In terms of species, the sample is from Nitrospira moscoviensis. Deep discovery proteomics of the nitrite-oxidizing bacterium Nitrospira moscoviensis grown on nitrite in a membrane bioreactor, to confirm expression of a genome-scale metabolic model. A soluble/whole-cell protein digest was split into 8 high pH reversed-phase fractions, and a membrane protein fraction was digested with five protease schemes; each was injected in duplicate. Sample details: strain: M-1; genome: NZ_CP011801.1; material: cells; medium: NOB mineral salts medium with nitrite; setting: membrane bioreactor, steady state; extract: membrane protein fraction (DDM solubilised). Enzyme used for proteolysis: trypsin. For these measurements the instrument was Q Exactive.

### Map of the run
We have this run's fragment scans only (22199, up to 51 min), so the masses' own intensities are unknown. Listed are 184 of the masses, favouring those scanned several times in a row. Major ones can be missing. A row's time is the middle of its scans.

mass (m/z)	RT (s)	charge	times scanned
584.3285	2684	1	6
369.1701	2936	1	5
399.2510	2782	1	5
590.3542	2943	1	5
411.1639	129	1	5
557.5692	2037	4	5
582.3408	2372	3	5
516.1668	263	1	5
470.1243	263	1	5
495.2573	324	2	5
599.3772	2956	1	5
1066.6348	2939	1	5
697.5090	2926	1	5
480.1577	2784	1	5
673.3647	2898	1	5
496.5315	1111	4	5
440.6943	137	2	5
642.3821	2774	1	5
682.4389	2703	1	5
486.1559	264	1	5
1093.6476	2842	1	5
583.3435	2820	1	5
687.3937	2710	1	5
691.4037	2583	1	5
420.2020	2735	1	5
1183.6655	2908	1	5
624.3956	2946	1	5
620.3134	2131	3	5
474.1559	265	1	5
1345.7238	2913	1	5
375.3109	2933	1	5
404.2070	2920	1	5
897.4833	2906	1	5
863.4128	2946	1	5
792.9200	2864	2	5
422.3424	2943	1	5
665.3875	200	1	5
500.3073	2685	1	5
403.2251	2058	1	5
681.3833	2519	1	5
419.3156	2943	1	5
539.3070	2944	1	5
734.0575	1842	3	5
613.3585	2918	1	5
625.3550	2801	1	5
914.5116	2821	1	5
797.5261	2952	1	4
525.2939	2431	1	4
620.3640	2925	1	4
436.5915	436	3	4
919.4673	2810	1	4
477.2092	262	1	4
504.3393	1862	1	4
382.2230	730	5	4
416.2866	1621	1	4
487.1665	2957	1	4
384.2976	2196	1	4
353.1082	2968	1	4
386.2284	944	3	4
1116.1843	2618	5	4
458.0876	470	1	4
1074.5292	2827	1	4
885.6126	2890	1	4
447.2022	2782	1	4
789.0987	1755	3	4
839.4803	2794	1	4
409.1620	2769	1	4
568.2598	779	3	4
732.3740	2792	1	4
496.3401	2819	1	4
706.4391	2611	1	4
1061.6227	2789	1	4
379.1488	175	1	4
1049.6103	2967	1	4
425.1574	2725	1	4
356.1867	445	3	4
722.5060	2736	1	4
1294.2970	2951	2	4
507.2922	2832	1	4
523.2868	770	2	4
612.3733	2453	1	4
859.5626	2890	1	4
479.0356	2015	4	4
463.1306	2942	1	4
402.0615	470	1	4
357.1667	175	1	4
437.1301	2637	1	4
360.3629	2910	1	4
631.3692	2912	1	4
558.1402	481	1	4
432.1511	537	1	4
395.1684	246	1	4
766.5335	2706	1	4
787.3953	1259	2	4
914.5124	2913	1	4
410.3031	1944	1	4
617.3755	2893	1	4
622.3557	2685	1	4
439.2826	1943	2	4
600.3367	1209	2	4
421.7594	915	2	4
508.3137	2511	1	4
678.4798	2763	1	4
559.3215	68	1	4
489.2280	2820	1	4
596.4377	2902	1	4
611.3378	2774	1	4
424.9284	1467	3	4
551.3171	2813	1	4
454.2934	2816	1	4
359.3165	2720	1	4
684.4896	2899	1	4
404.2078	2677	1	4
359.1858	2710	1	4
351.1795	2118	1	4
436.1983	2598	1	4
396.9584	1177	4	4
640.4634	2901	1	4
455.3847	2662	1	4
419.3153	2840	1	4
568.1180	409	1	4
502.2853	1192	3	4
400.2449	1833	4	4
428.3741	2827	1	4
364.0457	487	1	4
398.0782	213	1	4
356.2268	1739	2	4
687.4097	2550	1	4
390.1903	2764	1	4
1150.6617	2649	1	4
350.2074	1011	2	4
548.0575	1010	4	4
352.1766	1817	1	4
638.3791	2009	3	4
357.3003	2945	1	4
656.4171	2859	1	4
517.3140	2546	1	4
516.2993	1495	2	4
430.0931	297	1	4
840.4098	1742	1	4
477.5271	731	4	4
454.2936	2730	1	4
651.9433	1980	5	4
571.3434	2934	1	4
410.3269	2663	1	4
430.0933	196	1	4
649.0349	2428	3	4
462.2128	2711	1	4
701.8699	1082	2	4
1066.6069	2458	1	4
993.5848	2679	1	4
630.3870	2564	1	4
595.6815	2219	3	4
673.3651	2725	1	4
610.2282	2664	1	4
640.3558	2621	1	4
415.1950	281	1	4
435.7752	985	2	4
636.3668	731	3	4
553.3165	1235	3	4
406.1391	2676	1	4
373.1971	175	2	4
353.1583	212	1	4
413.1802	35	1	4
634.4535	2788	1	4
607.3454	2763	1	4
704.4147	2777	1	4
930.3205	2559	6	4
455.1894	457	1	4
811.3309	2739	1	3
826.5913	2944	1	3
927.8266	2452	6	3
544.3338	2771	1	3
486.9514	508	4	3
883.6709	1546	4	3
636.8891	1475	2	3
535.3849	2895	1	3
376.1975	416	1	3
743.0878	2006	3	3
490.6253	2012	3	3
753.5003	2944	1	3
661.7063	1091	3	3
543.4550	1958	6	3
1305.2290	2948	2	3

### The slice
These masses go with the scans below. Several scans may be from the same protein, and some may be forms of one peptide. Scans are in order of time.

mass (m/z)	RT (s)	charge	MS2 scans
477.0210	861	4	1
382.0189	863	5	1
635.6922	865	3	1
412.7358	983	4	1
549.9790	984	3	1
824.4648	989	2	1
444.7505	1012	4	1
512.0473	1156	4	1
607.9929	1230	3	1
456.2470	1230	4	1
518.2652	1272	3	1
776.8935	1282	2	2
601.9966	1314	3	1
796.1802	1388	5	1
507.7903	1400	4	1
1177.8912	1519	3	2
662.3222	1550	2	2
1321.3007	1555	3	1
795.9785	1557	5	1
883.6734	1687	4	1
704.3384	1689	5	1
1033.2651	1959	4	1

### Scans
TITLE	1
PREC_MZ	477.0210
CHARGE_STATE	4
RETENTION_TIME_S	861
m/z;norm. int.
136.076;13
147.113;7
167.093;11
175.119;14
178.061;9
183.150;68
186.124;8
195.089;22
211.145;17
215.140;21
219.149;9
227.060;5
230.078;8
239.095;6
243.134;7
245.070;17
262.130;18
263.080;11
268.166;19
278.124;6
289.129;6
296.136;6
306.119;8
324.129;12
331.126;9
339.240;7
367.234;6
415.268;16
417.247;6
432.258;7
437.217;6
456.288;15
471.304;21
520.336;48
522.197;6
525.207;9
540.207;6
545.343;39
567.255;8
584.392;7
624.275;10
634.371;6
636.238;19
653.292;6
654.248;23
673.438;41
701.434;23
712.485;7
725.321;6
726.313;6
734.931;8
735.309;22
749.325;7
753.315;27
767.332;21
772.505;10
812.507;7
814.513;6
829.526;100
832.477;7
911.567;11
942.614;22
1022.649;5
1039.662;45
Matched peaks:
y(7): 829.53
internal PI-CO: 183.15
y(9)^2: 520.34
y(9): 1039.66
y(5): 673.44
y(4): 545.34
internal GH: 195.09
y(8): 942.61
a(2): 215.14
b(7): 767.33
internal PIG: 268.17
internal PI: 211.15
y(7)^2: 415.27
internal EGH: 324.13
internal GH-CO: 167.09
y(6): 772.51
internal TDN: 331.13
internal DN: 230.08
internal EGH-H2O: 306.12
y(13)^2: 734.93
y(7)-NH3: 812.51
y(3): 432.26
b(2): 243.13
b(7)-H2O: 749.33
y(1): 147.11
internal VPIG: 367.23
b(4): 437.22
b(6): 653.29
internal GHT-H2O: 278.12
internal GHT: 296.14
Match: IEGHTDNVPIGVKLREK
Certainty: confident, 99%
From: OmpA-like domain-containing protein (NITMOv2_2507, A0A0K2GD97)

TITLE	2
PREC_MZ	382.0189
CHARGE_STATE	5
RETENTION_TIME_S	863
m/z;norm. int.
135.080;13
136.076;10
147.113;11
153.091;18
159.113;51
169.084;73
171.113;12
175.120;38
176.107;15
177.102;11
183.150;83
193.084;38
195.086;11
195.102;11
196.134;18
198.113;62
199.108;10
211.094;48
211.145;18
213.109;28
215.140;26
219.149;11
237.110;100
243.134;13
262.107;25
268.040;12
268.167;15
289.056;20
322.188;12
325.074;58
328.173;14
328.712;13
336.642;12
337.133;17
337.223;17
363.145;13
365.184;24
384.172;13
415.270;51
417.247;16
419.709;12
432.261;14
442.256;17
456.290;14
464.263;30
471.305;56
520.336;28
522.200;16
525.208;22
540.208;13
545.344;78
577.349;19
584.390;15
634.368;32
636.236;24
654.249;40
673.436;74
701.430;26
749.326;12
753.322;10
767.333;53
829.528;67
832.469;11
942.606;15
Matched peaks:
y(4): 545.34
y(5): 673.44
y(7): 829.53
b(7): 767.33
y(7)^2: 415.27
y(9)^2: 520.34
a(2): 215.14
y(5)^2: 337.22
y(8): 942.61
internal PIG: 268.17
y(3): 432.26
b(7)^2: 384.17
y(5)-NH3^2: 328.71
b(2): 243.13
b(7)-H2O: 749.33
y(1): 147.11
Match: IEGHTDNVPIGVKLREK picked at isotope +1
Certainty: confident, 99%
From: OmpA-like domain-containing protein (NITMOv2_2507, A0A0K2GD97)

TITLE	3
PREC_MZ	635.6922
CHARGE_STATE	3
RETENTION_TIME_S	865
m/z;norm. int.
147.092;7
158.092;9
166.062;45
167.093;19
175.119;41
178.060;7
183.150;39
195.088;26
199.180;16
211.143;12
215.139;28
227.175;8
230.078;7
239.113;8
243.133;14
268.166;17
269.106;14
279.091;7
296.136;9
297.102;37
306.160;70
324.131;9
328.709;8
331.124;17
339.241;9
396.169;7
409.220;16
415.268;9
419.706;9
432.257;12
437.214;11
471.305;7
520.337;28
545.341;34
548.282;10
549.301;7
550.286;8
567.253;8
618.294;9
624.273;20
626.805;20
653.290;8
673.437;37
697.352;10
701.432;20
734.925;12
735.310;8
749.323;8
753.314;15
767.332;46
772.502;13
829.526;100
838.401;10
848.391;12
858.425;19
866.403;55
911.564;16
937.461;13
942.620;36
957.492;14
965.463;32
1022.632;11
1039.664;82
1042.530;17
Same neutral mass as scan 1, at another charge and at about the same time. Shared peaks include scan 1's y(5), y(6), y(7), y(7)^2, y(8), y(9), y(9)^2 and y(13)^2.
Matched peaks:
y(7): 829.53
y(9): 1039.66
b(8): 866.40
b(7): 767.33
internal PI-CO: 183.15
y(5): 673.44
y(8): 942.62
y(4): 545.34
a(2): 215.14
y(9)^2: 520.34
internal GH: 195.09
internal GH-CO: 167.09
internal PIG: 268.17
internal TDN: 331.12
a(4): 409.22
b(2): 243.13
y(6): 772.50
y(3): 432.26
internal PI: 211.14
y(13)^2: 734.93
b(8)-H2O: 848.39
b(4): 437.21
y(9)-NH3: 1022.63
a(8): 838.40
internal GHT: 296.14
y(7)^2: 415.27
internal EGH: 324.13
b(7)-H2O: 749.32
b(6): 653.29
y(5)-NH3^2: 328.71
internal HT: 239.11
internal DN: 230.08
Match: IEGHTDNVPIGVKLREK
Certainty: confident, 99%
From: OmpA-like domain-containing protein (NITMOv2_2507, A0A0K2GD97)

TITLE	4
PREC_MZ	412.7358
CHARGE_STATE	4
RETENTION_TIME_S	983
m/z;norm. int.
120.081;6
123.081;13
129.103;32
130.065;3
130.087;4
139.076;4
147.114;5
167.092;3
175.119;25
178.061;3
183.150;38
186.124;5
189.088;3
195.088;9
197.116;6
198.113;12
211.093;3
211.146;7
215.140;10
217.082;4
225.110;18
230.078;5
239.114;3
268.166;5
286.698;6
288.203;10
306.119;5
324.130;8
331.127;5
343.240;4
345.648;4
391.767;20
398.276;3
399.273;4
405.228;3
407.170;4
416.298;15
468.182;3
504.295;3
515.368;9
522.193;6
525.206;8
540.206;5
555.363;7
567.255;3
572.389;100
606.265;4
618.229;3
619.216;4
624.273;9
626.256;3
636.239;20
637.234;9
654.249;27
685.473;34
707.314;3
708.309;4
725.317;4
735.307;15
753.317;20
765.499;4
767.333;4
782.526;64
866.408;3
Relative to scan 3, this peptide measures about 257.14 Da lighter. The peaks in common include that scan's b(7) and b(8). Moved by the same mass: scan 3's y(3) to 175.12 (y(1) here), y(4) to 288.20 (y(2) here), y(5) to 416.30 (y(3) here), y(6) to 515.37 (y(4) here), y(7) to 572.39 (y(5) here).
Matched peaks:
y(5): 572.39
y(7): 782.53
internal PI-CO: 183.15
y(6): 685.47
y(1): 175.12
y(7)^2: 391.77
y(3): 416.30
a(2): 215.14
y(2): 288.20
internal GH: 195.09
y(4): 515.37
internal EGH: 324.13
internal PI: 211.15
y(5)-NH3: 555.36
y(5)^2: 286.70
internal EGH-H2O: 306.12
internal DN: 230.08
internal PIG: 268.17
internal TDN: 331.13
y(3)-NH3: 399.27
y(7)-NH3: 765.50
y(6)^2: 343.24
b(7): 767.33
internal TD: 217.08
internal TD-CO: 189.09
internal HTDN: 468.18
internal IGVK: 398.28
internal GH-CO: 167.09
b(8): 866.41
internal HT: 239.11
Match: IEGHTDNVPIGVKLR
Certainty: confident, 99%
From: OmpA-like domain-containing protein (NITMOv2_2507, A0A0K2GD97)

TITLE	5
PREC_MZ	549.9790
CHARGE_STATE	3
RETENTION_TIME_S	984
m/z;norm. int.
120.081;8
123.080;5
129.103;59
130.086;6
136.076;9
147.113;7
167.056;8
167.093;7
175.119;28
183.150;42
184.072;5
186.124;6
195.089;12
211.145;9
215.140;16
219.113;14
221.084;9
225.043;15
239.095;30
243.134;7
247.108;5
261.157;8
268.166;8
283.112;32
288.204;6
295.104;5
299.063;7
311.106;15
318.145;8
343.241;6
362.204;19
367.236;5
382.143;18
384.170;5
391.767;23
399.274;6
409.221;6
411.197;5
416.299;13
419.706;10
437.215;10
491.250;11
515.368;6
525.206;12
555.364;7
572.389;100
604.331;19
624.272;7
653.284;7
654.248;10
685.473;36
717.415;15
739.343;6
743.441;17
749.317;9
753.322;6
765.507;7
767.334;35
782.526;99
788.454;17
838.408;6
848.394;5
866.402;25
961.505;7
The same neutral mass as scan 4, in a different charge state and at about the same time. The peaks in common include scan 4's y(2), y(3), y(4), y(5), y(6), y(6)^2, y(7) and y(7)^2.
Matched peaks:
y(5): 572.39
y(7): 782.53
internal PI-CO: 183.15
y(6): 685.47
b(7): 767.33
y(1): 175.12
b(8): 866.40
y(7)^2: 391.77
a(2): 215.14
b(4)^2: 219.11
y(3): 416.30
internal GH: 195.09
b(4): 437.22
b(7)-H2O: 749.32
internal PI: 211.15
internal PIG: 268.17
b(6)-H2O^2: 318.15
b(6): 653.28
y(5)-NH3: 555.36
y(7)-NH3: 765.51
internal GH-CO: 167.09
b(2): 243.13
y(6)^2: 343.24
a(4): 409.22
a(7): 739.34
y(3)-NH3: 399.27
y(4): 515.37
y(2): 288.20
internal VPIG: 367.24
b(8)-H2O: 848.39
b(7)^2: 384.17
Match: IEGHTDNVPIGVKLR
Certainty: confident, 99%
From: OmpA-like domain-containing protein (NITMOv2_2507, A0A0K2GD97)
Probable co-eluting peptide: M(+15.99)YAIIETGGK, charge 2, m/z 549.78; its peaks: y(1) 147.11, y(3) 261.16, b(2) 311.11, y(4) 362.20, b(3) 382.14, y(5) 491.25, y(6) 604.33, y(7) 717.42, y(8) 788.45, b(7) 838.41

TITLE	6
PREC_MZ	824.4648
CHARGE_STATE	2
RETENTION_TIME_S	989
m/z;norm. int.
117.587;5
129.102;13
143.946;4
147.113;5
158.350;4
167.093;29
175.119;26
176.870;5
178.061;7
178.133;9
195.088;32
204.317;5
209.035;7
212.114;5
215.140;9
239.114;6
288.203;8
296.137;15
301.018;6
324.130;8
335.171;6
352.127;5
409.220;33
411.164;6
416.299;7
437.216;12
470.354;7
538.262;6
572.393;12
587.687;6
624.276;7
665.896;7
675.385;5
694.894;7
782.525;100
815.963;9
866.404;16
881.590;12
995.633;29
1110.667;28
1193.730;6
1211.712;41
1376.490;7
Same neutral mass as scan 5, at another charge and at about the same time. The peaks in common include scan 5's b(4), b(8), y(1), y(2), y(3), y(5) and y(7).
Matched peaks:
y(7): 782.53
y(11): 1211.71
a(4): 409.22
internal GH: 195.09
internal GH-CO: 167.09
y(9): 995.63
y(10): 1110.67
y(1): 175.12
b(8): 866.40
internal GHT: 296.14
y(8): 881.59
y(5): 572.39
b(4): 437.22
a(2): 215.14
y(2): 288.20
internal EGH: 324.13
y(3): 416.30
y(13)-NH3^2: 694.89
internal HT: 239.11
internal GHTD: 411.16
b(5): 538.26
Match: IEGHTDNVPIGVKLR
Certainty: confident, 99%
From: OmpA-like domain-containing protein (NITMOv2_2507, A0A0K2GD97)

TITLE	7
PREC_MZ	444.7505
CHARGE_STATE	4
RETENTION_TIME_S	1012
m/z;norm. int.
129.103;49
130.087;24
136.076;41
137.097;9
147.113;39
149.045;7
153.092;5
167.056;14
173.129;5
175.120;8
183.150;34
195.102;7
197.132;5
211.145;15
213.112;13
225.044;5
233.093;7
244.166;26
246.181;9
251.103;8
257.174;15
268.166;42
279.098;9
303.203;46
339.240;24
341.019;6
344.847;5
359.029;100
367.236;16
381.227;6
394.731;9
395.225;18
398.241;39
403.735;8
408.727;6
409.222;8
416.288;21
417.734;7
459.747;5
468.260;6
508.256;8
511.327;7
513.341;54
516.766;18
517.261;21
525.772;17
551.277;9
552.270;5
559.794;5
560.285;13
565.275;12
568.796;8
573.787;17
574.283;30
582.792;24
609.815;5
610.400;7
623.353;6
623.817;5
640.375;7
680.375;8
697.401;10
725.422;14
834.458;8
Matched peaks:
y(5): 513.34
y(1)-H2O: 129.10
y(3): 303.20
internal PIG: 268.17
y(1): 147.11
internal PI-CO: 183.15
b(10)-NH3^2: 574.28
b(10)^2: 582.79
y(1)-NH3: 130.09
y(4): 416.29
b(9)-NH3^2: 517.26
b(9)-H2O^2: 516.77
b(10)-H2O^2: 573.79
b(9)^2: 525.77
internal VPIG: 367.24
internal PI: 211.15
y(5)^2: 257.17
b(6): 697.40
y(2): 246.18
b(6)-NH3: 680.38
b(7)-NH3^2: 409.22
b(7): 834.46
b(7)^2: 417.73
b(5): 640.38
b(3)-NH3: 381.23
b(8)^2: 468.26
b(7)-H2O^2: 408.73
b(5)-NH3: 623.35
b(8)-NH3^2: 459.75
b(11)-NH3^2: 623.82
Match: QIRIEGHTDNVPIGVK
Certainty: confident, 99%
From: OmpA-like domain-containing protein (NITMOv2_2507, A0A0K2GD97)

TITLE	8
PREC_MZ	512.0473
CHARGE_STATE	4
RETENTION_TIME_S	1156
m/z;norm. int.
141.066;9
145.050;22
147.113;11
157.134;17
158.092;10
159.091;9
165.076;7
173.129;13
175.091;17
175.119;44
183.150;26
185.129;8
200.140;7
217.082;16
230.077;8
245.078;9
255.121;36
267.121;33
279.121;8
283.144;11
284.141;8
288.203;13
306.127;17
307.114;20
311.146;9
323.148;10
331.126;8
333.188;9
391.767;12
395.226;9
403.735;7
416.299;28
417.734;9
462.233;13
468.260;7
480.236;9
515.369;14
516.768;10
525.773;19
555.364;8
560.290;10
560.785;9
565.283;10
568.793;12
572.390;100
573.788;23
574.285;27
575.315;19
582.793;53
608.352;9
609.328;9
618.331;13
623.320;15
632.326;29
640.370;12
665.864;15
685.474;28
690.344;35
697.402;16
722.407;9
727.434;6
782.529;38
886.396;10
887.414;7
Compared with scan 7, this peptide measures about 269.19 Da heavier. Shared peaks include that scan's b(6), b(7)^2, b(8)^2, b(9)^2 and b(10)^2. Moved by the same mass: that scan's y(1) to 416.30 (y(3) here), y(2) to 515.37 (y(4) here), y(3) to 572.39 (y(5) here), y(4) to 685.47 (y(6) here), y(5) to 782.53 (y(7) here).
Matched peaks:
y(5): 572.39
b(10)^2: 582.79
y(1): 175.12
y(7): 782.53
b(11)^2: 632.33
y(3): 416.30
y(6): 685.47
b(10)-NH3^2: 574.29
b(10)-H2O^2: 573.79
b(9)^2: 525.77
b(6): 697.40
internal TD: 217.08
b(11)-H2O^2: 623.32
y(4): 515.37
y(2): 288.20
y(7)^2: 391.77
y(1)-NH3: 158.09
b(9)-H2O^2: 516.77
b(7)^2: 417.73
y(5)-NH3: 555.36
internal DN: 230.08
internal TDN: 331.13
b(8)^2: 468.26
y(3)-NH3^2: 200.14
Match: QIRIEGHTDNVPIGVKLR
Certainty: confident, 99%
From: OmpA-like domain-containing protein (NITMOv2_2507, A0A0K2GD97)

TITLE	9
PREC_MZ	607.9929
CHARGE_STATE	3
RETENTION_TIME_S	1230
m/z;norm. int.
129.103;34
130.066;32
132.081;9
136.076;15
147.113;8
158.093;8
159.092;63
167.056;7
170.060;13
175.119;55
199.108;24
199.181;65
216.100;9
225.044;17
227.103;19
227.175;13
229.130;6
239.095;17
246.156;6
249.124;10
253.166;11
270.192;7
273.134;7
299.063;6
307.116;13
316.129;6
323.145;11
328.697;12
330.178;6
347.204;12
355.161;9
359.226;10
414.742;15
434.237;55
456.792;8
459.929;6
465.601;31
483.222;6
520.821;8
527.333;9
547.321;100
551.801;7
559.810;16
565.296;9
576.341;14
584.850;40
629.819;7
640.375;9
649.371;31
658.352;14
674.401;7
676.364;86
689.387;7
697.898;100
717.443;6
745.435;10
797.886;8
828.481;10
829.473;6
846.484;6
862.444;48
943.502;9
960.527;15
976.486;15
Matched peaks:
y(5): 547.32
y(6): 676.36
imm W: 159.09
y(1): 175.12
y(4): 434.24
y(7): 862.44
b(7)-H2O^2: 414.74
b(8): 960.53
y(8): 976.49
y(6)-H2O: 658.35
b(5)-H2O^2: 328.70
y(3): 347.20
b(2)-NH3: 253.17
b(6): 745.44
b(7)-H2O: 828.48
b(9)-NH3^2: 565.30
b(4): 527.33
internal TN: 216.10
b(8)-NH3: 943.50
y(1)-NH3: 158.09
b(5): 674.40
b(2): 270.19
b(10)-NH3^2: 629.82
y(2)-NH3: 229.13
internal WE: 316.13
b(7): 846.48
y(3)-NH3: 330.18
a(6): 717.44
y(2): 246.16
Match: LREKFATNWELSTAR
Certainty: confident, 99%
From: OmpA-like domain-containing protein (NITMOv2_2507, A0A0K2GD97)

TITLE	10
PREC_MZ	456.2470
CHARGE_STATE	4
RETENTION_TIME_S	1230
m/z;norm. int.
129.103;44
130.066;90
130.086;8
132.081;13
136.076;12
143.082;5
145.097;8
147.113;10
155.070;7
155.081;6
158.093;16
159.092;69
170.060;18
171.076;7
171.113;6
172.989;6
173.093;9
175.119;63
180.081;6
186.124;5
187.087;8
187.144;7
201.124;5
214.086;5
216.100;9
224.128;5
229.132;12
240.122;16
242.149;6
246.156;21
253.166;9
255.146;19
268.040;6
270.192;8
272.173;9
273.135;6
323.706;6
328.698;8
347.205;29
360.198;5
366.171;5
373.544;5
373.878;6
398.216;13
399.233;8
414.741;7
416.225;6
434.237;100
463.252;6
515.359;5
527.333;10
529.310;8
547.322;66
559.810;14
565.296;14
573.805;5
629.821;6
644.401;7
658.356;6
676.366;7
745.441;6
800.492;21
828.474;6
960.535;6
Same neutral mass as scan 9, at another charge and at about the same time. The peaks in common include that scan's b(6), b(8), y(1), y(2), y(3), y(4), y(5) and y(6).
Matched peaks:
y(4): 434.24
imm W: 159.09
y(5): 547.32
y(1): 175.12
y(3): 347.21
y(2): 246.16
y(1)-NH3: 158.09
b(9)-NH3^2: 565.30
y(2)-NH3: 229.13
b(4): 527.33
b(2)-NH3: 253.17
internal AT: 173.09
internal TN: 216.10
y(5)-H2O: 529.31
b(5)-H2O^2: 328.70
b(2): 270.19
internal AT-CO: 145.10
b(3): 399.23
y(6): 676.37
b(7)-H2O^2: 414.74
b(7)-H2O: 828.47
y(4)-H2O: 416.23
b(8): 960.54
internal AT-H2O: 155.08
b(6): 745.44
y(6)-H2O: 658.36
b(10)-NH3^2: 629.82
b(9)^2: 573.81
internal LS: 201.12
Match: LREKFATNWELSTAR
Certainty: confident, 99%
From: OmpA-like domain-containing protein (NITMOv2_2507, A0A0K2GD97)

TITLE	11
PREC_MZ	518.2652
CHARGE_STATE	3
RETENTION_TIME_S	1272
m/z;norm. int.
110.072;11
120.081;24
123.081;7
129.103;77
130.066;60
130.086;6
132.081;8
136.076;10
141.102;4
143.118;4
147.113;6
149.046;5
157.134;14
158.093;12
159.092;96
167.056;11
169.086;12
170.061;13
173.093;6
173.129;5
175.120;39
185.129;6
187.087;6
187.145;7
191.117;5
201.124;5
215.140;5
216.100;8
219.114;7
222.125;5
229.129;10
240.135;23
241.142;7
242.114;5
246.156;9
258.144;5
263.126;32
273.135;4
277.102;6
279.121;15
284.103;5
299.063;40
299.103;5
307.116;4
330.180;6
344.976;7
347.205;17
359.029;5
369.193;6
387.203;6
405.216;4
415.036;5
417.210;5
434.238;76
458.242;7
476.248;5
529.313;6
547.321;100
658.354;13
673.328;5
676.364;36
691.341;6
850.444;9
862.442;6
Relative to scan 9, the neutral mass is about 269.18 Da lighter. The peaks in common include that scan's y(1), y(2), y(3), y(4), y(5), y(6) and y(7). Moved by the same mass: scan 9's b(4) to 258.14 (b(2) here), b(5) to 405.22 (b(3) here), b(6) to 476.25 (b(4) here), b(8) to 691.34 (b(6) here).
Matched peaks:
y(5): 547.32
imm W: 159.09
y(4): 434.24
y(1): 175.12
y(6): 676.36
imm F: 120.08
b(2)-H2O: 240.14
y(3): 347.21
y(6)-H2O: 658.35
y(1)-NH3: 158.09
y(2)-NH3: 229.13
y(2): 246.16
internal TN: 216.10
b(4)-H2O: 458.24
internal FA: 219.11
y(3)-NH3: 330.18
b(3)-H2O: 387.20
internal AT: 173.09
y(5)-H2O: 529.31
y(7): 862.44
b(6): 691.34
internal LS-CO: 173.13
b(4): 476.25
b(2): 258.14
b(6)-H2O: 673.33
y(4)-NH3: 417.21
internal FA-CO: 191.12
internal LS: 201.12
b(3): 405.22
Match: EKFATNWELSTAR
Certainty: confident, 99%
From: OmpA-like domain-containing protein (NITMOv2_2507, A0A0K2GD97)

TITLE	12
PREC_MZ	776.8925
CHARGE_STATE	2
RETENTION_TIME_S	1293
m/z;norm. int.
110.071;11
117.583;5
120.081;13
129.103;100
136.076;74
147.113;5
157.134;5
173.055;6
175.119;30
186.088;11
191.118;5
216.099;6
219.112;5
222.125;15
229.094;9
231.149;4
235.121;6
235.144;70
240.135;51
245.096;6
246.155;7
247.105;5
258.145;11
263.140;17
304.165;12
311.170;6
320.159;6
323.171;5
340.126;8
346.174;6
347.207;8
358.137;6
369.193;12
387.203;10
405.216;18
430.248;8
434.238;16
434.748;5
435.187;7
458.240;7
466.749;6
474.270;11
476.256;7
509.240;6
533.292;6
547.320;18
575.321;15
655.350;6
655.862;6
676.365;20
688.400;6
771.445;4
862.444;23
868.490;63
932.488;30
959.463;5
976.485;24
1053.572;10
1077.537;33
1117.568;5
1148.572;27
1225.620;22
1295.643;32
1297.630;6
The same neutral mass as scan 11, at another charge and at about the same time. Shared peaks include that scan's b(4), y(1), y(2), y(3), y(4), y(5), y(6) and y(7).
Matched peaks:
b(2)-H2O: 240.14
y(9): 1077.54
y(11): 1295.64
y(1): 175.12
y(10): 1148.57
y(8): 976.49
y(7): 862.44
y(6): 676.37
y(5): 547.32
b(3): 405.22
y(4): 434.24
imm F: 120.08
b(2): 258.15
b(3)-H2O: 387.20
y(3): 347.21
b(4)-H2O: 458.24
b(4): 476.26
y(2): 246.16
b(6)^2: 346.17
y(8)-NH3: 959.46
Match: EKFATNWELSTAR
Certainty: confident, 99%
From: OmpA-like domain-containing protein (NITMOv2_2507, A0A0K2GD97)
Probable co-eluting peptide: YVGDGQPM(+15.99)ITGLER, charge 2, m/z 776.38; its peaks: b(2) 263.14, b(3) 320.16, b(4) 435.19, y(4) 474.27, y(5) 575.32, y(6) 688.40, y(8) 932.49, y(10) 1117.57

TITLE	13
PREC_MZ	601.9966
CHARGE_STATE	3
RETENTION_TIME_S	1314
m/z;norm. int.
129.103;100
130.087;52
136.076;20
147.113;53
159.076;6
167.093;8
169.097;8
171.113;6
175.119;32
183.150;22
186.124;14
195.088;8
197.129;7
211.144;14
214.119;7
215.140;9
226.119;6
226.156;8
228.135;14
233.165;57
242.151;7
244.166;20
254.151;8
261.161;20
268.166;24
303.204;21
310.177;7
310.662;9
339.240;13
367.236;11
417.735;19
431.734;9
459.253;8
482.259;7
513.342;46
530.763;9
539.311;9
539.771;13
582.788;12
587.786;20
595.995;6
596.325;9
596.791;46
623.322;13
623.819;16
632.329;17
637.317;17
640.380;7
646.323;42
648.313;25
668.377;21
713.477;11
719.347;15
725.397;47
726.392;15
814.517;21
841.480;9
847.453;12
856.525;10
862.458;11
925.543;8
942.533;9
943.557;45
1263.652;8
Matched peaks: -
Match: unidentified

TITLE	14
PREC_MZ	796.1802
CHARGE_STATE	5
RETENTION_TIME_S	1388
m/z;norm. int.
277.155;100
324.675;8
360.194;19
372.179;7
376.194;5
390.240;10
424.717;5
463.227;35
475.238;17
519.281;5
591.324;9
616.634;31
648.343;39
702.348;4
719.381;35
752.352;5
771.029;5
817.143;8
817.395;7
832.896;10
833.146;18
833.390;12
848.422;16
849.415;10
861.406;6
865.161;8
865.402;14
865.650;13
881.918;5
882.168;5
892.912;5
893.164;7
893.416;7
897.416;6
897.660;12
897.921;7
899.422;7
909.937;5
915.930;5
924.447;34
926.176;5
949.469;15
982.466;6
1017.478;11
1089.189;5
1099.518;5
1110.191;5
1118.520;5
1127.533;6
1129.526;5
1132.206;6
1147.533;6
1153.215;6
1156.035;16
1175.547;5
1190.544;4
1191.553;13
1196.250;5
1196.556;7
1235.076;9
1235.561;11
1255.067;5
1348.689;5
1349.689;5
Matched peaks:
b(2): 277.16
y(6): 648.34
y(4): 463.23
y(7): 719.38
y(17)^2: 924.45
y(17)^3: 616.63
y(7)^2: 360.19
y(9)^2: 475.24
y(22)^2: 1156.04
y(8): 848.42
y(9): 949.47
y(16)-NH3^2: 865.40
y(23)^2: 1191.55
y(19)^2: 1017.48
b(3): 390.24
y(24)^2: 1235.08
y(5): 591.32
y(6)^2: 324.68
internal IEE: 372.18
y(21)^2: 1127.53
y(33)^3: 1153.22
y(25)^3: 861.41
y(22)-NH3^2: 1147.53
b(4): 519.28
y(17)-NH3^2: 915.93
y(3): 376.19
b(31)^3: 1110.19
b(17)-NH3^2: 881.92
y(22)^3: 771.03
y(21)-H2O^2: 1118.52
y(8)^2: 424.72
y(7)-NH3: 702.35
Match: YLIEEGGIDRTM(+15.99)ISAGGYADTRPVESNDTEAGKSSNR picked at isotope +1
Certainty: probable, 90%
From: OmpA-like domain-containing protein (NITMOv2_2507, A0A0K2GD97)

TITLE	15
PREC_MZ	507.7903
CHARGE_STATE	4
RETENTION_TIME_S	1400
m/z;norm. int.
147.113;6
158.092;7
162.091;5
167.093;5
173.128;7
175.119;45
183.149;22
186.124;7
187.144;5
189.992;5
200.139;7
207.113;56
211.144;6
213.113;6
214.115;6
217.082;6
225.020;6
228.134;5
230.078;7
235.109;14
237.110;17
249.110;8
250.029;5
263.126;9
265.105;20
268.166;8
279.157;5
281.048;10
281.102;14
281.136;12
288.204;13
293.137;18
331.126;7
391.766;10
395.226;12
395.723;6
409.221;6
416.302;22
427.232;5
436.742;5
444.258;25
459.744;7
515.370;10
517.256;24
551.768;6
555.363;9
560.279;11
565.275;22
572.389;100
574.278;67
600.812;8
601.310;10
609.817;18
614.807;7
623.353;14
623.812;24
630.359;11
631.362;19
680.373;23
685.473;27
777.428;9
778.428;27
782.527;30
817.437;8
Compared with scan 8, the neutral mass is about 17.03 Da lighter. Shared peaks include that scan's y(1), y(2), y(3), y(4), y(5), y(6), y(7) and y(7)^2. Moved by the same mass, divided by the ion's charge: that scan's b(6) to 680.37, b(7)^2 to 409.22, b(8)^2 to 459.74, b(9)^2 to 517.26, b(10)^2 to 574.28.
Matched peaks:
y(5): 572.39
b(10)^2: 574.28
b(2)-H2O: 207.11
y(1): 175.12
y(7): 782.53
y(6): 685.47
b(9)^2: 517.26
b(11)^2: 623.81
b(6): 680.37
y(3): 416.30
b(10)-H2O^2: 565.28
internal PI-CO: 183.15
b(5): 623.35
y(2): 288.20
y(7)^2: 391.77
y(4): 515.37
y(5)-NH3: 555.36
b(7): 817.44
internal PIG: 268.17
internal TDN: 331.13
b(8)^2: 459.74
y(3)-NH3^2: 200.14
internal DN: 230.08
y(1)-NH3: 158.09
b(11)-H2O^2: 614.81
b(7)^2: 409.22
internal PI: 211.14
internal TD: 217.08
Match: (-17.03)-QIRIEGHTDNVPIGVKLR
Certainty: confident, 99%
From: OmpA-like domain-containing protein (NITMOv2_2507, A0A0K2GD97)

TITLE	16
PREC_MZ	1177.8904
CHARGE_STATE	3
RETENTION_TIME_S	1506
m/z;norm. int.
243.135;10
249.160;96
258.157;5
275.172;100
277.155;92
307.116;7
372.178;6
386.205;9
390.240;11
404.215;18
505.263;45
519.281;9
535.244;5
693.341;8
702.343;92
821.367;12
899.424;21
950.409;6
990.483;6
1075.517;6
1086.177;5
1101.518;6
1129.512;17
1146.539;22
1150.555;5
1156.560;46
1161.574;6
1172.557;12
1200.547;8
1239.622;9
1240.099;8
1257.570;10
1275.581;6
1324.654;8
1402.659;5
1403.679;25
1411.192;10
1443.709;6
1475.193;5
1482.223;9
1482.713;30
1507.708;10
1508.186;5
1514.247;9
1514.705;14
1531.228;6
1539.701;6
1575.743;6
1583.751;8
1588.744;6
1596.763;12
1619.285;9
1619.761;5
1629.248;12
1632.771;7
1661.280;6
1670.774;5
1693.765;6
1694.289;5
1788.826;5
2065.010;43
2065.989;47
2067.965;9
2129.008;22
Matched peaks:
y(3): 275.17
a(2): 249.16
y(13)^2: 702.34
b(2): 277.16
precursor-CH4SO^3: 1156.56
y(5): 505.26
y(13): 1403.68
b(20): 2129.01
y(11): 1146.54
y(4): 404.22
y(11)-NH3: 1129.51
b(30)^2: 1629.25
y(8): 821.37
b(3): 390.24
internal IE: 243.14
b(4): 519.28
y(4)-H2O: 386.21
y(13)-H2O^2: 693.34
internal IEE: 372.18
y(9): 950.41
b(9): 990.48
internal RT: 258.16
y(31)-NH3^2: 1619.76
Match: YLIEEGGIDRTM(+15.99)ISAGGYADTRPVESNDTEAGK
Certainty: probable, 90%
From: OmpA-like domain-containing protein (NITMOv2_2507, A0A0K2GD97)

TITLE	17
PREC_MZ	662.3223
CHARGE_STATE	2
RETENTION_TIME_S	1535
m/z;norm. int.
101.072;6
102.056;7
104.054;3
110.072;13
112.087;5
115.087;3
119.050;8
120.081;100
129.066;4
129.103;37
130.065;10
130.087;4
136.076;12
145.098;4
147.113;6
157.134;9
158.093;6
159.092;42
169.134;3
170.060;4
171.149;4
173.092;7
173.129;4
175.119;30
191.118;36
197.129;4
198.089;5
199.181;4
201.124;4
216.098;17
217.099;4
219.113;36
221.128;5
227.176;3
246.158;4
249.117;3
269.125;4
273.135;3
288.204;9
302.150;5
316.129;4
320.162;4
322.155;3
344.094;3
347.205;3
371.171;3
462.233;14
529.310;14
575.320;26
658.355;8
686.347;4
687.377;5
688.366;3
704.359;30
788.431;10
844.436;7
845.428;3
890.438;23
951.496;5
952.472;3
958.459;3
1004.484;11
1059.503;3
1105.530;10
Relative to scan 12, the neutral mass is about 229.14 Da lighter. Recurring here: scan 12's y(1), y(2) and y(3).
Matched peaks:
imm F: 120.08
imm W: 159.09
a(2): 191.12
b(2): 219.11
y(1): 175.12
y(6): 704.36
y(5): 575.32
y(7): 890.44
internal TN: 216.10
y(4): 462.23
y(8): 1004.48
y(9): 1105.53
imm E: 102.06
internal AT: 173.09
y(1)-NH3: 158.09
imm R-NH3: 112.09
internal TN-H2O: 198.09
b(3)-H2O: 302.15
y(2): 246.16
b(3): 320.16
y(6)-H2O: 686.35
internal AT-CO: 145.10
internal WE: 316.13
y(3): 347.21
Match: FATNWELS(+27.99)TAR
Certainty: probable, 85%
From: OmpA-like domain-containing protein (NITMOv2_2507, A0A0K2GD97)

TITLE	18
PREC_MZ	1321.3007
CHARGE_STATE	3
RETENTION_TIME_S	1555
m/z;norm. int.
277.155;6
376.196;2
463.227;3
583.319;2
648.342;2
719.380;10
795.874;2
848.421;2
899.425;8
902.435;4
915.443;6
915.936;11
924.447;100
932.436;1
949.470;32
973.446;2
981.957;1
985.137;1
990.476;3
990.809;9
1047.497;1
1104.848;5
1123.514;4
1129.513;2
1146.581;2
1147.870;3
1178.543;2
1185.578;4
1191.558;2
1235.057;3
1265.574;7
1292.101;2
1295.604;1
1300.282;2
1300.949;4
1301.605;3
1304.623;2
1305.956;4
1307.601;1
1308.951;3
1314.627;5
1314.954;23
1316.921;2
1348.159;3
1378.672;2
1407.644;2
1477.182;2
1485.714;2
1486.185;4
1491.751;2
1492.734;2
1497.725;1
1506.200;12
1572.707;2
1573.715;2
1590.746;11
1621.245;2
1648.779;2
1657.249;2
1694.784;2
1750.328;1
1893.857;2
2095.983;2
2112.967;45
Matched peaks:
y(17)^2: 924.45
b(20): 2112.97
y(9): 949.47
precursor-NH3^3: 1314.95
b(28)^2: 1506.20
y(15): 1590.75
y(17)-NH3^2: 915.94
y(7): 719.38
y(12): 1265.57
b(2): 277.16
y(17)-H2O^2: 915.44
precursor-H2O^3: 1314.63
b(22)^2: 1185.58
b(25)^2: 1348.16
b(9): 990.48
y(24)^2: 1235.06
y(4): 463.23
y(27)^2: 1407.64
y(6): 648.34
b(30)^2: 1621.25
y(15)-NH3: 1573.72
y(15)^2: 795.87
y(23)^2: 1191.56
b(10): 1146.58
y(18)-NH3^2: 973.45
y(28)^2: 1485.71
y(8): 848.42
b(20)-NH3: 2095.98
b(12): 1378.67
y(28)-NH3^2: 1477.18
y(3): 376.20
y(15)-H2O: 1572.71
b(13): 1491.75
y(11): 1178.54
y(18)^2: 981.96
y(9)-NH3: 932.44
Match: YLIEEGGIDRTMISAGGYADTRPVESNDTEAGKSSNR picked at isotope +2
Certainty: probable, 90%
From: OmpA-like domain-containing protein (NITMOv2_2507, A0A0K2GD97)

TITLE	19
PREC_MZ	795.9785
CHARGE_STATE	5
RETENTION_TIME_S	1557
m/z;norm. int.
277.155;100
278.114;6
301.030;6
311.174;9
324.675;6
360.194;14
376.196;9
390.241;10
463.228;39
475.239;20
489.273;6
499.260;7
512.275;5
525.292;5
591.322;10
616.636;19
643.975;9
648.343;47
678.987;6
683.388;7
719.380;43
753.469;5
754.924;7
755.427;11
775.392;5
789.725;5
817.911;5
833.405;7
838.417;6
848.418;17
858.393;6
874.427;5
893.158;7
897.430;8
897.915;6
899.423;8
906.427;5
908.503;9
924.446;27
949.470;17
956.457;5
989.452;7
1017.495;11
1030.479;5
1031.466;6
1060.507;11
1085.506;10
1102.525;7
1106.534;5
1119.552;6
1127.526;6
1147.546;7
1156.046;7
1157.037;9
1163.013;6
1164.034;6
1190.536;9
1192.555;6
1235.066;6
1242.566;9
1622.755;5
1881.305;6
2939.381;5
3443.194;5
Relative to scan 16, this peptide measures about 444.21 Da heavier. Shared peaks include scan 16's b(2) and b(3). Moved by the same mass, divided by the ion's charge: scan 16's y(3) to 719.38 (y(7) here), y(4) to 848.42 (y(8) here), y(5) to 949.47 (y(9) here), y(13)^2 to 924.45 (y(17)^2 here).
Matched peaks:
b(2): 277.16
y(6): 648.34
y(7): 719.38
y(4): 463.23
y(17)^2: 924.45
y(9)^2: 475.24
y(17)^3: 616.64
y(8): 848.42
y(9): 949.47
y(7)^2: 360.19
b(3): 390.24
y(5): 591.32
y(3): 376.20
y(22)^2: 1156.05
b(15)^2: 833.41
y(21)^2: 1127.53
internal GGY: 278.11
y(6)^2: 324.68
y(24)^2: 1235.07
Match: YLIEEGGIDRTM(+15.99)ISAGGYADTRPVESNDTEAGKSSNR
Certainty: probable, 90%
From: OmpA-like domain-containing protein (NITMOv2_2507, A0A0K2GD97)

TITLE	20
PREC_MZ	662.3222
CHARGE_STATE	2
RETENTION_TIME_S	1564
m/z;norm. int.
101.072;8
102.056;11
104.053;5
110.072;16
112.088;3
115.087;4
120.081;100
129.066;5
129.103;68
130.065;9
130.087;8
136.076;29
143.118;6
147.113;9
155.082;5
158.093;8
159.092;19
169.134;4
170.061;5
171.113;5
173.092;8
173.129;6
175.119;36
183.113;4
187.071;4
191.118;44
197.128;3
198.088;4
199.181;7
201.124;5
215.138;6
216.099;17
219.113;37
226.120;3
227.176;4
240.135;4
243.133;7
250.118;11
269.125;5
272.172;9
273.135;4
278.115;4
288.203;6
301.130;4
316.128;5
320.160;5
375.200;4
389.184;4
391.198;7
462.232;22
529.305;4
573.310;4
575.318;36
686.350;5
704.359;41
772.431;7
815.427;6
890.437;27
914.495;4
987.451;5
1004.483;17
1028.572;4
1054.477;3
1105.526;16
The same precursor as scan 17 and at about the same time. A modification may sit on another residue here, which would move the fragments between the two sites. The peaks in common include that scan's b(3), y(1), y(4), y(5), y(6), y(7), y(8) and y(9).
Matched peaks:
imm F: 120.08
a(2): 191.12
y(6): 704.36
b(2): 219.11
y(1): 175.12
y(5): 575.32
y(7): 890.44
y(4): 462.23
imm W: 159.09
internal TN: 216.10
y(8): 1004.48
y(9): 1105.53
imm E: 102.06
y(1)-NH3: 158.09
internal AT: 173.09
internal EL: 243.13
internal EL-CO: 215.14
internal LS-CO: 173.13
internal AT-H2O: 155.08
internal LS: 201.12
y(6)-H2O: 686.35
internal WE: 316.13
b(3): 320.16
y(8)-NH3: 987.45
internal TN-H2O: 198.09
internal NW-CO: 273.14
internal NW: 301.13
internal LS-H2O: 183.11
y(3): 375.20
imm R-NH3: 112.09
Match: FATNWELST(+27.99)AR
Certainty: likely, 80%
Next best: FATNWELS(+27.99)TAR (unlikely, 5%)
Same sequence; the site is what is uncertain.
From: OmpA-like domain-containing protein (NITMOv2_2507, A0A0K2GD97)

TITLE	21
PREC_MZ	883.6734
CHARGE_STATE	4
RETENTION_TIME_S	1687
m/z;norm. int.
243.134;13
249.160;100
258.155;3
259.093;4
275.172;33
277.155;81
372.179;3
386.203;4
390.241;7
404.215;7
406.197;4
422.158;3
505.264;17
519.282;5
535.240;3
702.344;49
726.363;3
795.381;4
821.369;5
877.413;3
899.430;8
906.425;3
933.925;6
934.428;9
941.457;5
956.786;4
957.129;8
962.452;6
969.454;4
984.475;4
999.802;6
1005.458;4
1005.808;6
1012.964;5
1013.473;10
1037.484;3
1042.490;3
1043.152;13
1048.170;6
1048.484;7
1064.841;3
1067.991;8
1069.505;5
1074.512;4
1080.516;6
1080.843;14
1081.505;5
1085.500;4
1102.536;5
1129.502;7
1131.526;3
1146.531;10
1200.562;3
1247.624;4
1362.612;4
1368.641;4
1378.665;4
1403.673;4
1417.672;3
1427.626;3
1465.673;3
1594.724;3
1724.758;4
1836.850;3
The same neutral mass as scan 16, in a different charge state, but 3 min later. The peaks in common include scan 16's b(4), y(3), y(4), y(5), y(8), y(11), y(13) and y(13)^2.
Matched peaks:
a(2): 249.16
b(2): 277.16
y(13)^2: 702.34
y(3): 275.17
y(5): 505.26
internal IE: 243.13
y(20)^2+i: 1013.47
y(11): 1146.53
y(18)^2+i: 934.43
b(3): 390.24
y(4): 404.22
y(11)-NH3: 1129.50
y(18)^2: 933.93
y(20)^2: 1012.96
y(8): 821.37
b(4): 519.28
y(21)^2: 1069.51
y(19)^2: 969.45
y(4)-H2O: 386.20
b(11): 1247.62
internal EE: 259.09
y(15)^2: 795.38
y(13): 1403.67
internal IEE: 372.18
internal RT: 258.16
Match: YLIEEGGIDRTM(+15.99)ISAGGYADTRPVESNDTEAGK
Certainty: probable, 90%
From: OmpA-like domain-containing protein (NITMOv2_2507, A0A0K2GD97)

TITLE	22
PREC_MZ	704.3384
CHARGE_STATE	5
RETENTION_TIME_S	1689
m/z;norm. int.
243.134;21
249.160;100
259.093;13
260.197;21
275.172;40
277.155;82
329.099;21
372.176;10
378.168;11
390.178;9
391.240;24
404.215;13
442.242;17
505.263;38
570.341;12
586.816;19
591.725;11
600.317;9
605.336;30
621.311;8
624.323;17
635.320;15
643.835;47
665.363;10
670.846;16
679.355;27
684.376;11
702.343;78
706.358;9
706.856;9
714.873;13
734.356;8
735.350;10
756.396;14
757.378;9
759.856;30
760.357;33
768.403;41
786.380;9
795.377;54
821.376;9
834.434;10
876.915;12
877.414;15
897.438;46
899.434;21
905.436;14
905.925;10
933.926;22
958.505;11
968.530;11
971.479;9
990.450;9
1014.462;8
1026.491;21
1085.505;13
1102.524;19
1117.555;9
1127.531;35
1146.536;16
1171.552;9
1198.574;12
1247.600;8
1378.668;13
Matched peaks:
a(2): 249.16
b(2): 277.16
y(13)^2: 702.34
y(15)^2: 795.38
y(3): 275.17
y(5): 505.26
y(14)^2+i: 760.36
y(14)^2: 759.86
y(18)^2: 933.93
internal IE: 243.13
internal GIDR: 442.24
b(11)^2: 624.32
y(11): 1146.54
y(16)^2+i: 877.41
b(12): 1378.67
y(4): 404.22
internal EE: 259.09
y(16)^2: 876.92
internal IEE: 372.18
Match: YLIEEGGIDRTMISAGGYADTRPVESNDTEAGK picked at isotope +2
Certainty: probable, 90%
From: OmpA-like domain-containing protein (NITMOv2_2507, A0A0K2GD97)

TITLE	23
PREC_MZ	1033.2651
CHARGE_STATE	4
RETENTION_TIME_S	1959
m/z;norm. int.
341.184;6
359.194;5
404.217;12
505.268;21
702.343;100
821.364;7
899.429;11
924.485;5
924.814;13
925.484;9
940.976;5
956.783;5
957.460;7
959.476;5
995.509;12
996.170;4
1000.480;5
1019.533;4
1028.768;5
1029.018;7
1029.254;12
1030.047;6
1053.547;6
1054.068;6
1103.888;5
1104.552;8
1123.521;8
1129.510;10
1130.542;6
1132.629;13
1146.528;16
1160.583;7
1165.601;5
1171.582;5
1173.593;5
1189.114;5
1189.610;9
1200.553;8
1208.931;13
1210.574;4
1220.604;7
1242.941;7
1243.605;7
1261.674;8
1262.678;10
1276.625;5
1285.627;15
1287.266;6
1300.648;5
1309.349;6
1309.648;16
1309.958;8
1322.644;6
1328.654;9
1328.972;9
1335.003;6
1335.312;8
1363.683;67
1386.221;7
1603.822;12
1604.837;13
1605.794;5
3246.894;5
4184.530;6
Matched peaks:
y(13)^2: 702.34
b(26)^2: 1363.68
y(5): 505.27
y(11): 1146.53
b(36)^3: 1285.63
b(15)+i: 1604.84
b(10): 1132.63
b(34)^3: 1208.93
b(15): 1603.82
y(4): 404.22
y(11)-NH3: 1129.51
b(11)+i: 1262.68
b(23)^2+i: 1189.61
b(11): 1261.67
b(22)^2: 1160.58
y(8): 821.36
precursor-NH3^4+i: 1029.02
b(4)-H2O: 341.18
b(4): 359.19
b(23)^2: 1189.11
y(28)^3: 956.78
precursor-NH3^4: 1028.77
Match: ATSVVRYLIEEGGIDRTMISAGGYADTRPVESNDTEAGK picked at isotope +1
Certainty: probable, 90%
From: OmpA-like domain-containing protein (NITMOv2_2507, A0A0K2GD97)

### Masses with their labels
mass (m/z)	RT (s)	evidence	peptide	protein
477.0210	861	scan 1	IEGHTDNVPIGVKLREK	OmpA-like domain-containing protein (A0A0K2GD97)
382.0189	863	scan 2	IEGHTDNVPIGVKLREK picked at isotope +1	OmpA-like domain-containing protein (A0A0K2GD97)
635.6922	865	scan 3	IEGHTDNVPIGVKLREK	OmpA-like domain-containing protein (A0A0K2GD97)
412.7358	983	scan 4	IEGHTDNVPIGVKLR	OmpA-like domain-containing protein (A0A0K2GD97)
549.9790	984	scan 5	IEGHTDNVPIGVKLR	OmpA-like domain-containing protein (A0A0K2GD97)
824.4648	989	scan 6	IEGHTDNVPIGVKLR	OmpA-like domain-containing protein (A0A0K2GD97)
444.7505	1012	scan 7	QIRIEGHTDNVPIGVK	OmpA-like domain-containing protein (A0A0K2GD97)
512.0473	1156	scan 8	QIRIEGHTDNVPIGVKLR	OmpA-like domain-containing protein (A0A0K2GD97)
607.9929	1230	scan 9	LREKFATNWELSTAR	OmpA-like domain-containing protein (A0A0K2GD97)
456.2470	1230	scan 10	LREKFATNWELSTAR	OmpA-like domain-containing protein (A0A0K2GD97)
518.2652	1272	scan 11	EKFATNWELSTAR	OmpA-like domain-containing protein (A0A0K2GD97)
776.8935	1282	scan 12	EKFATNWELSTAR	OmpA-like domain-containing protein (A0A0K2GD97)
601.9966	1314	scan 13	not assigned	-
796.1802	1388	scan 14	YLIEEGGIDRTM(+15.99)ISAGGYADTRPVESNDTEAGKSSNR picked at isotope +1	OmpA-like domain-containing protein (A0A0K2GD97)
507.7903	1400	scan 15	(-17.03)-QIRIEGHTDNVPIGVKLR	OmpA-like domain-containing protein (A0A0K2GD97)
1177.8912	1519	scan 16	YLIEEGGIDRTM(+15.99)ISAGGYADTRPVESNDTEAGK	OmpA-like domain-containing protein (A0A0K2GD97)
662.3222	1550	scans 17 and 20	FATNWELS(+27.99)TAR	OmpA-like domain-containing protein (A0A0K2GD97)
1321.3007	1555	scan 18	YLIEEGGIDRTMISAGGYADTRPVESNDTEAGKSSNR picked at isotope +2	OmpA-like domain-containing protein (A0A0K2GD97)
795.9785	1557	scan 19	YLIEEGGIDRTM(+15.99)ISAGGYADTRPVESNDTEAGKSSNR	OmpA-like domain-containing protein (A0A0K2GD97)
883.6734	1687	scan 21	YLIEEGGIDRTM(+15.99)ISAGGYADTRPVESNDTEAGK	OmpA-like domain-containing protein (A0A0K2GD97)
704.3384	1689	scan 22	YLIEEGGIDRTMISAGGYADTRPVESNDTEAGK picked at isotope +2	OmpA-like domain-containing protein (A0A0K2GD97)
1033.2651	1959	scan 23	ATSVVRYLIEEGGIDRTMISAGGYADTRPVESNDTEAGK picked at isotope +1	OmpA-like domain-containing protein (A0A0K2GD97)

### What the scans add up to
- Scans 1, 2, 3, 4, 5, 6, 7, 8, 9, 10, 11, 12, 14, 15, 16, 17, 18, 19, 20, 21, 22 and 23: 10 peptides of OmpA-like domain-containing protein (NITMOv2_2507, A0A0K2GD97). These scans cover residues 421-494 of its 513 residues.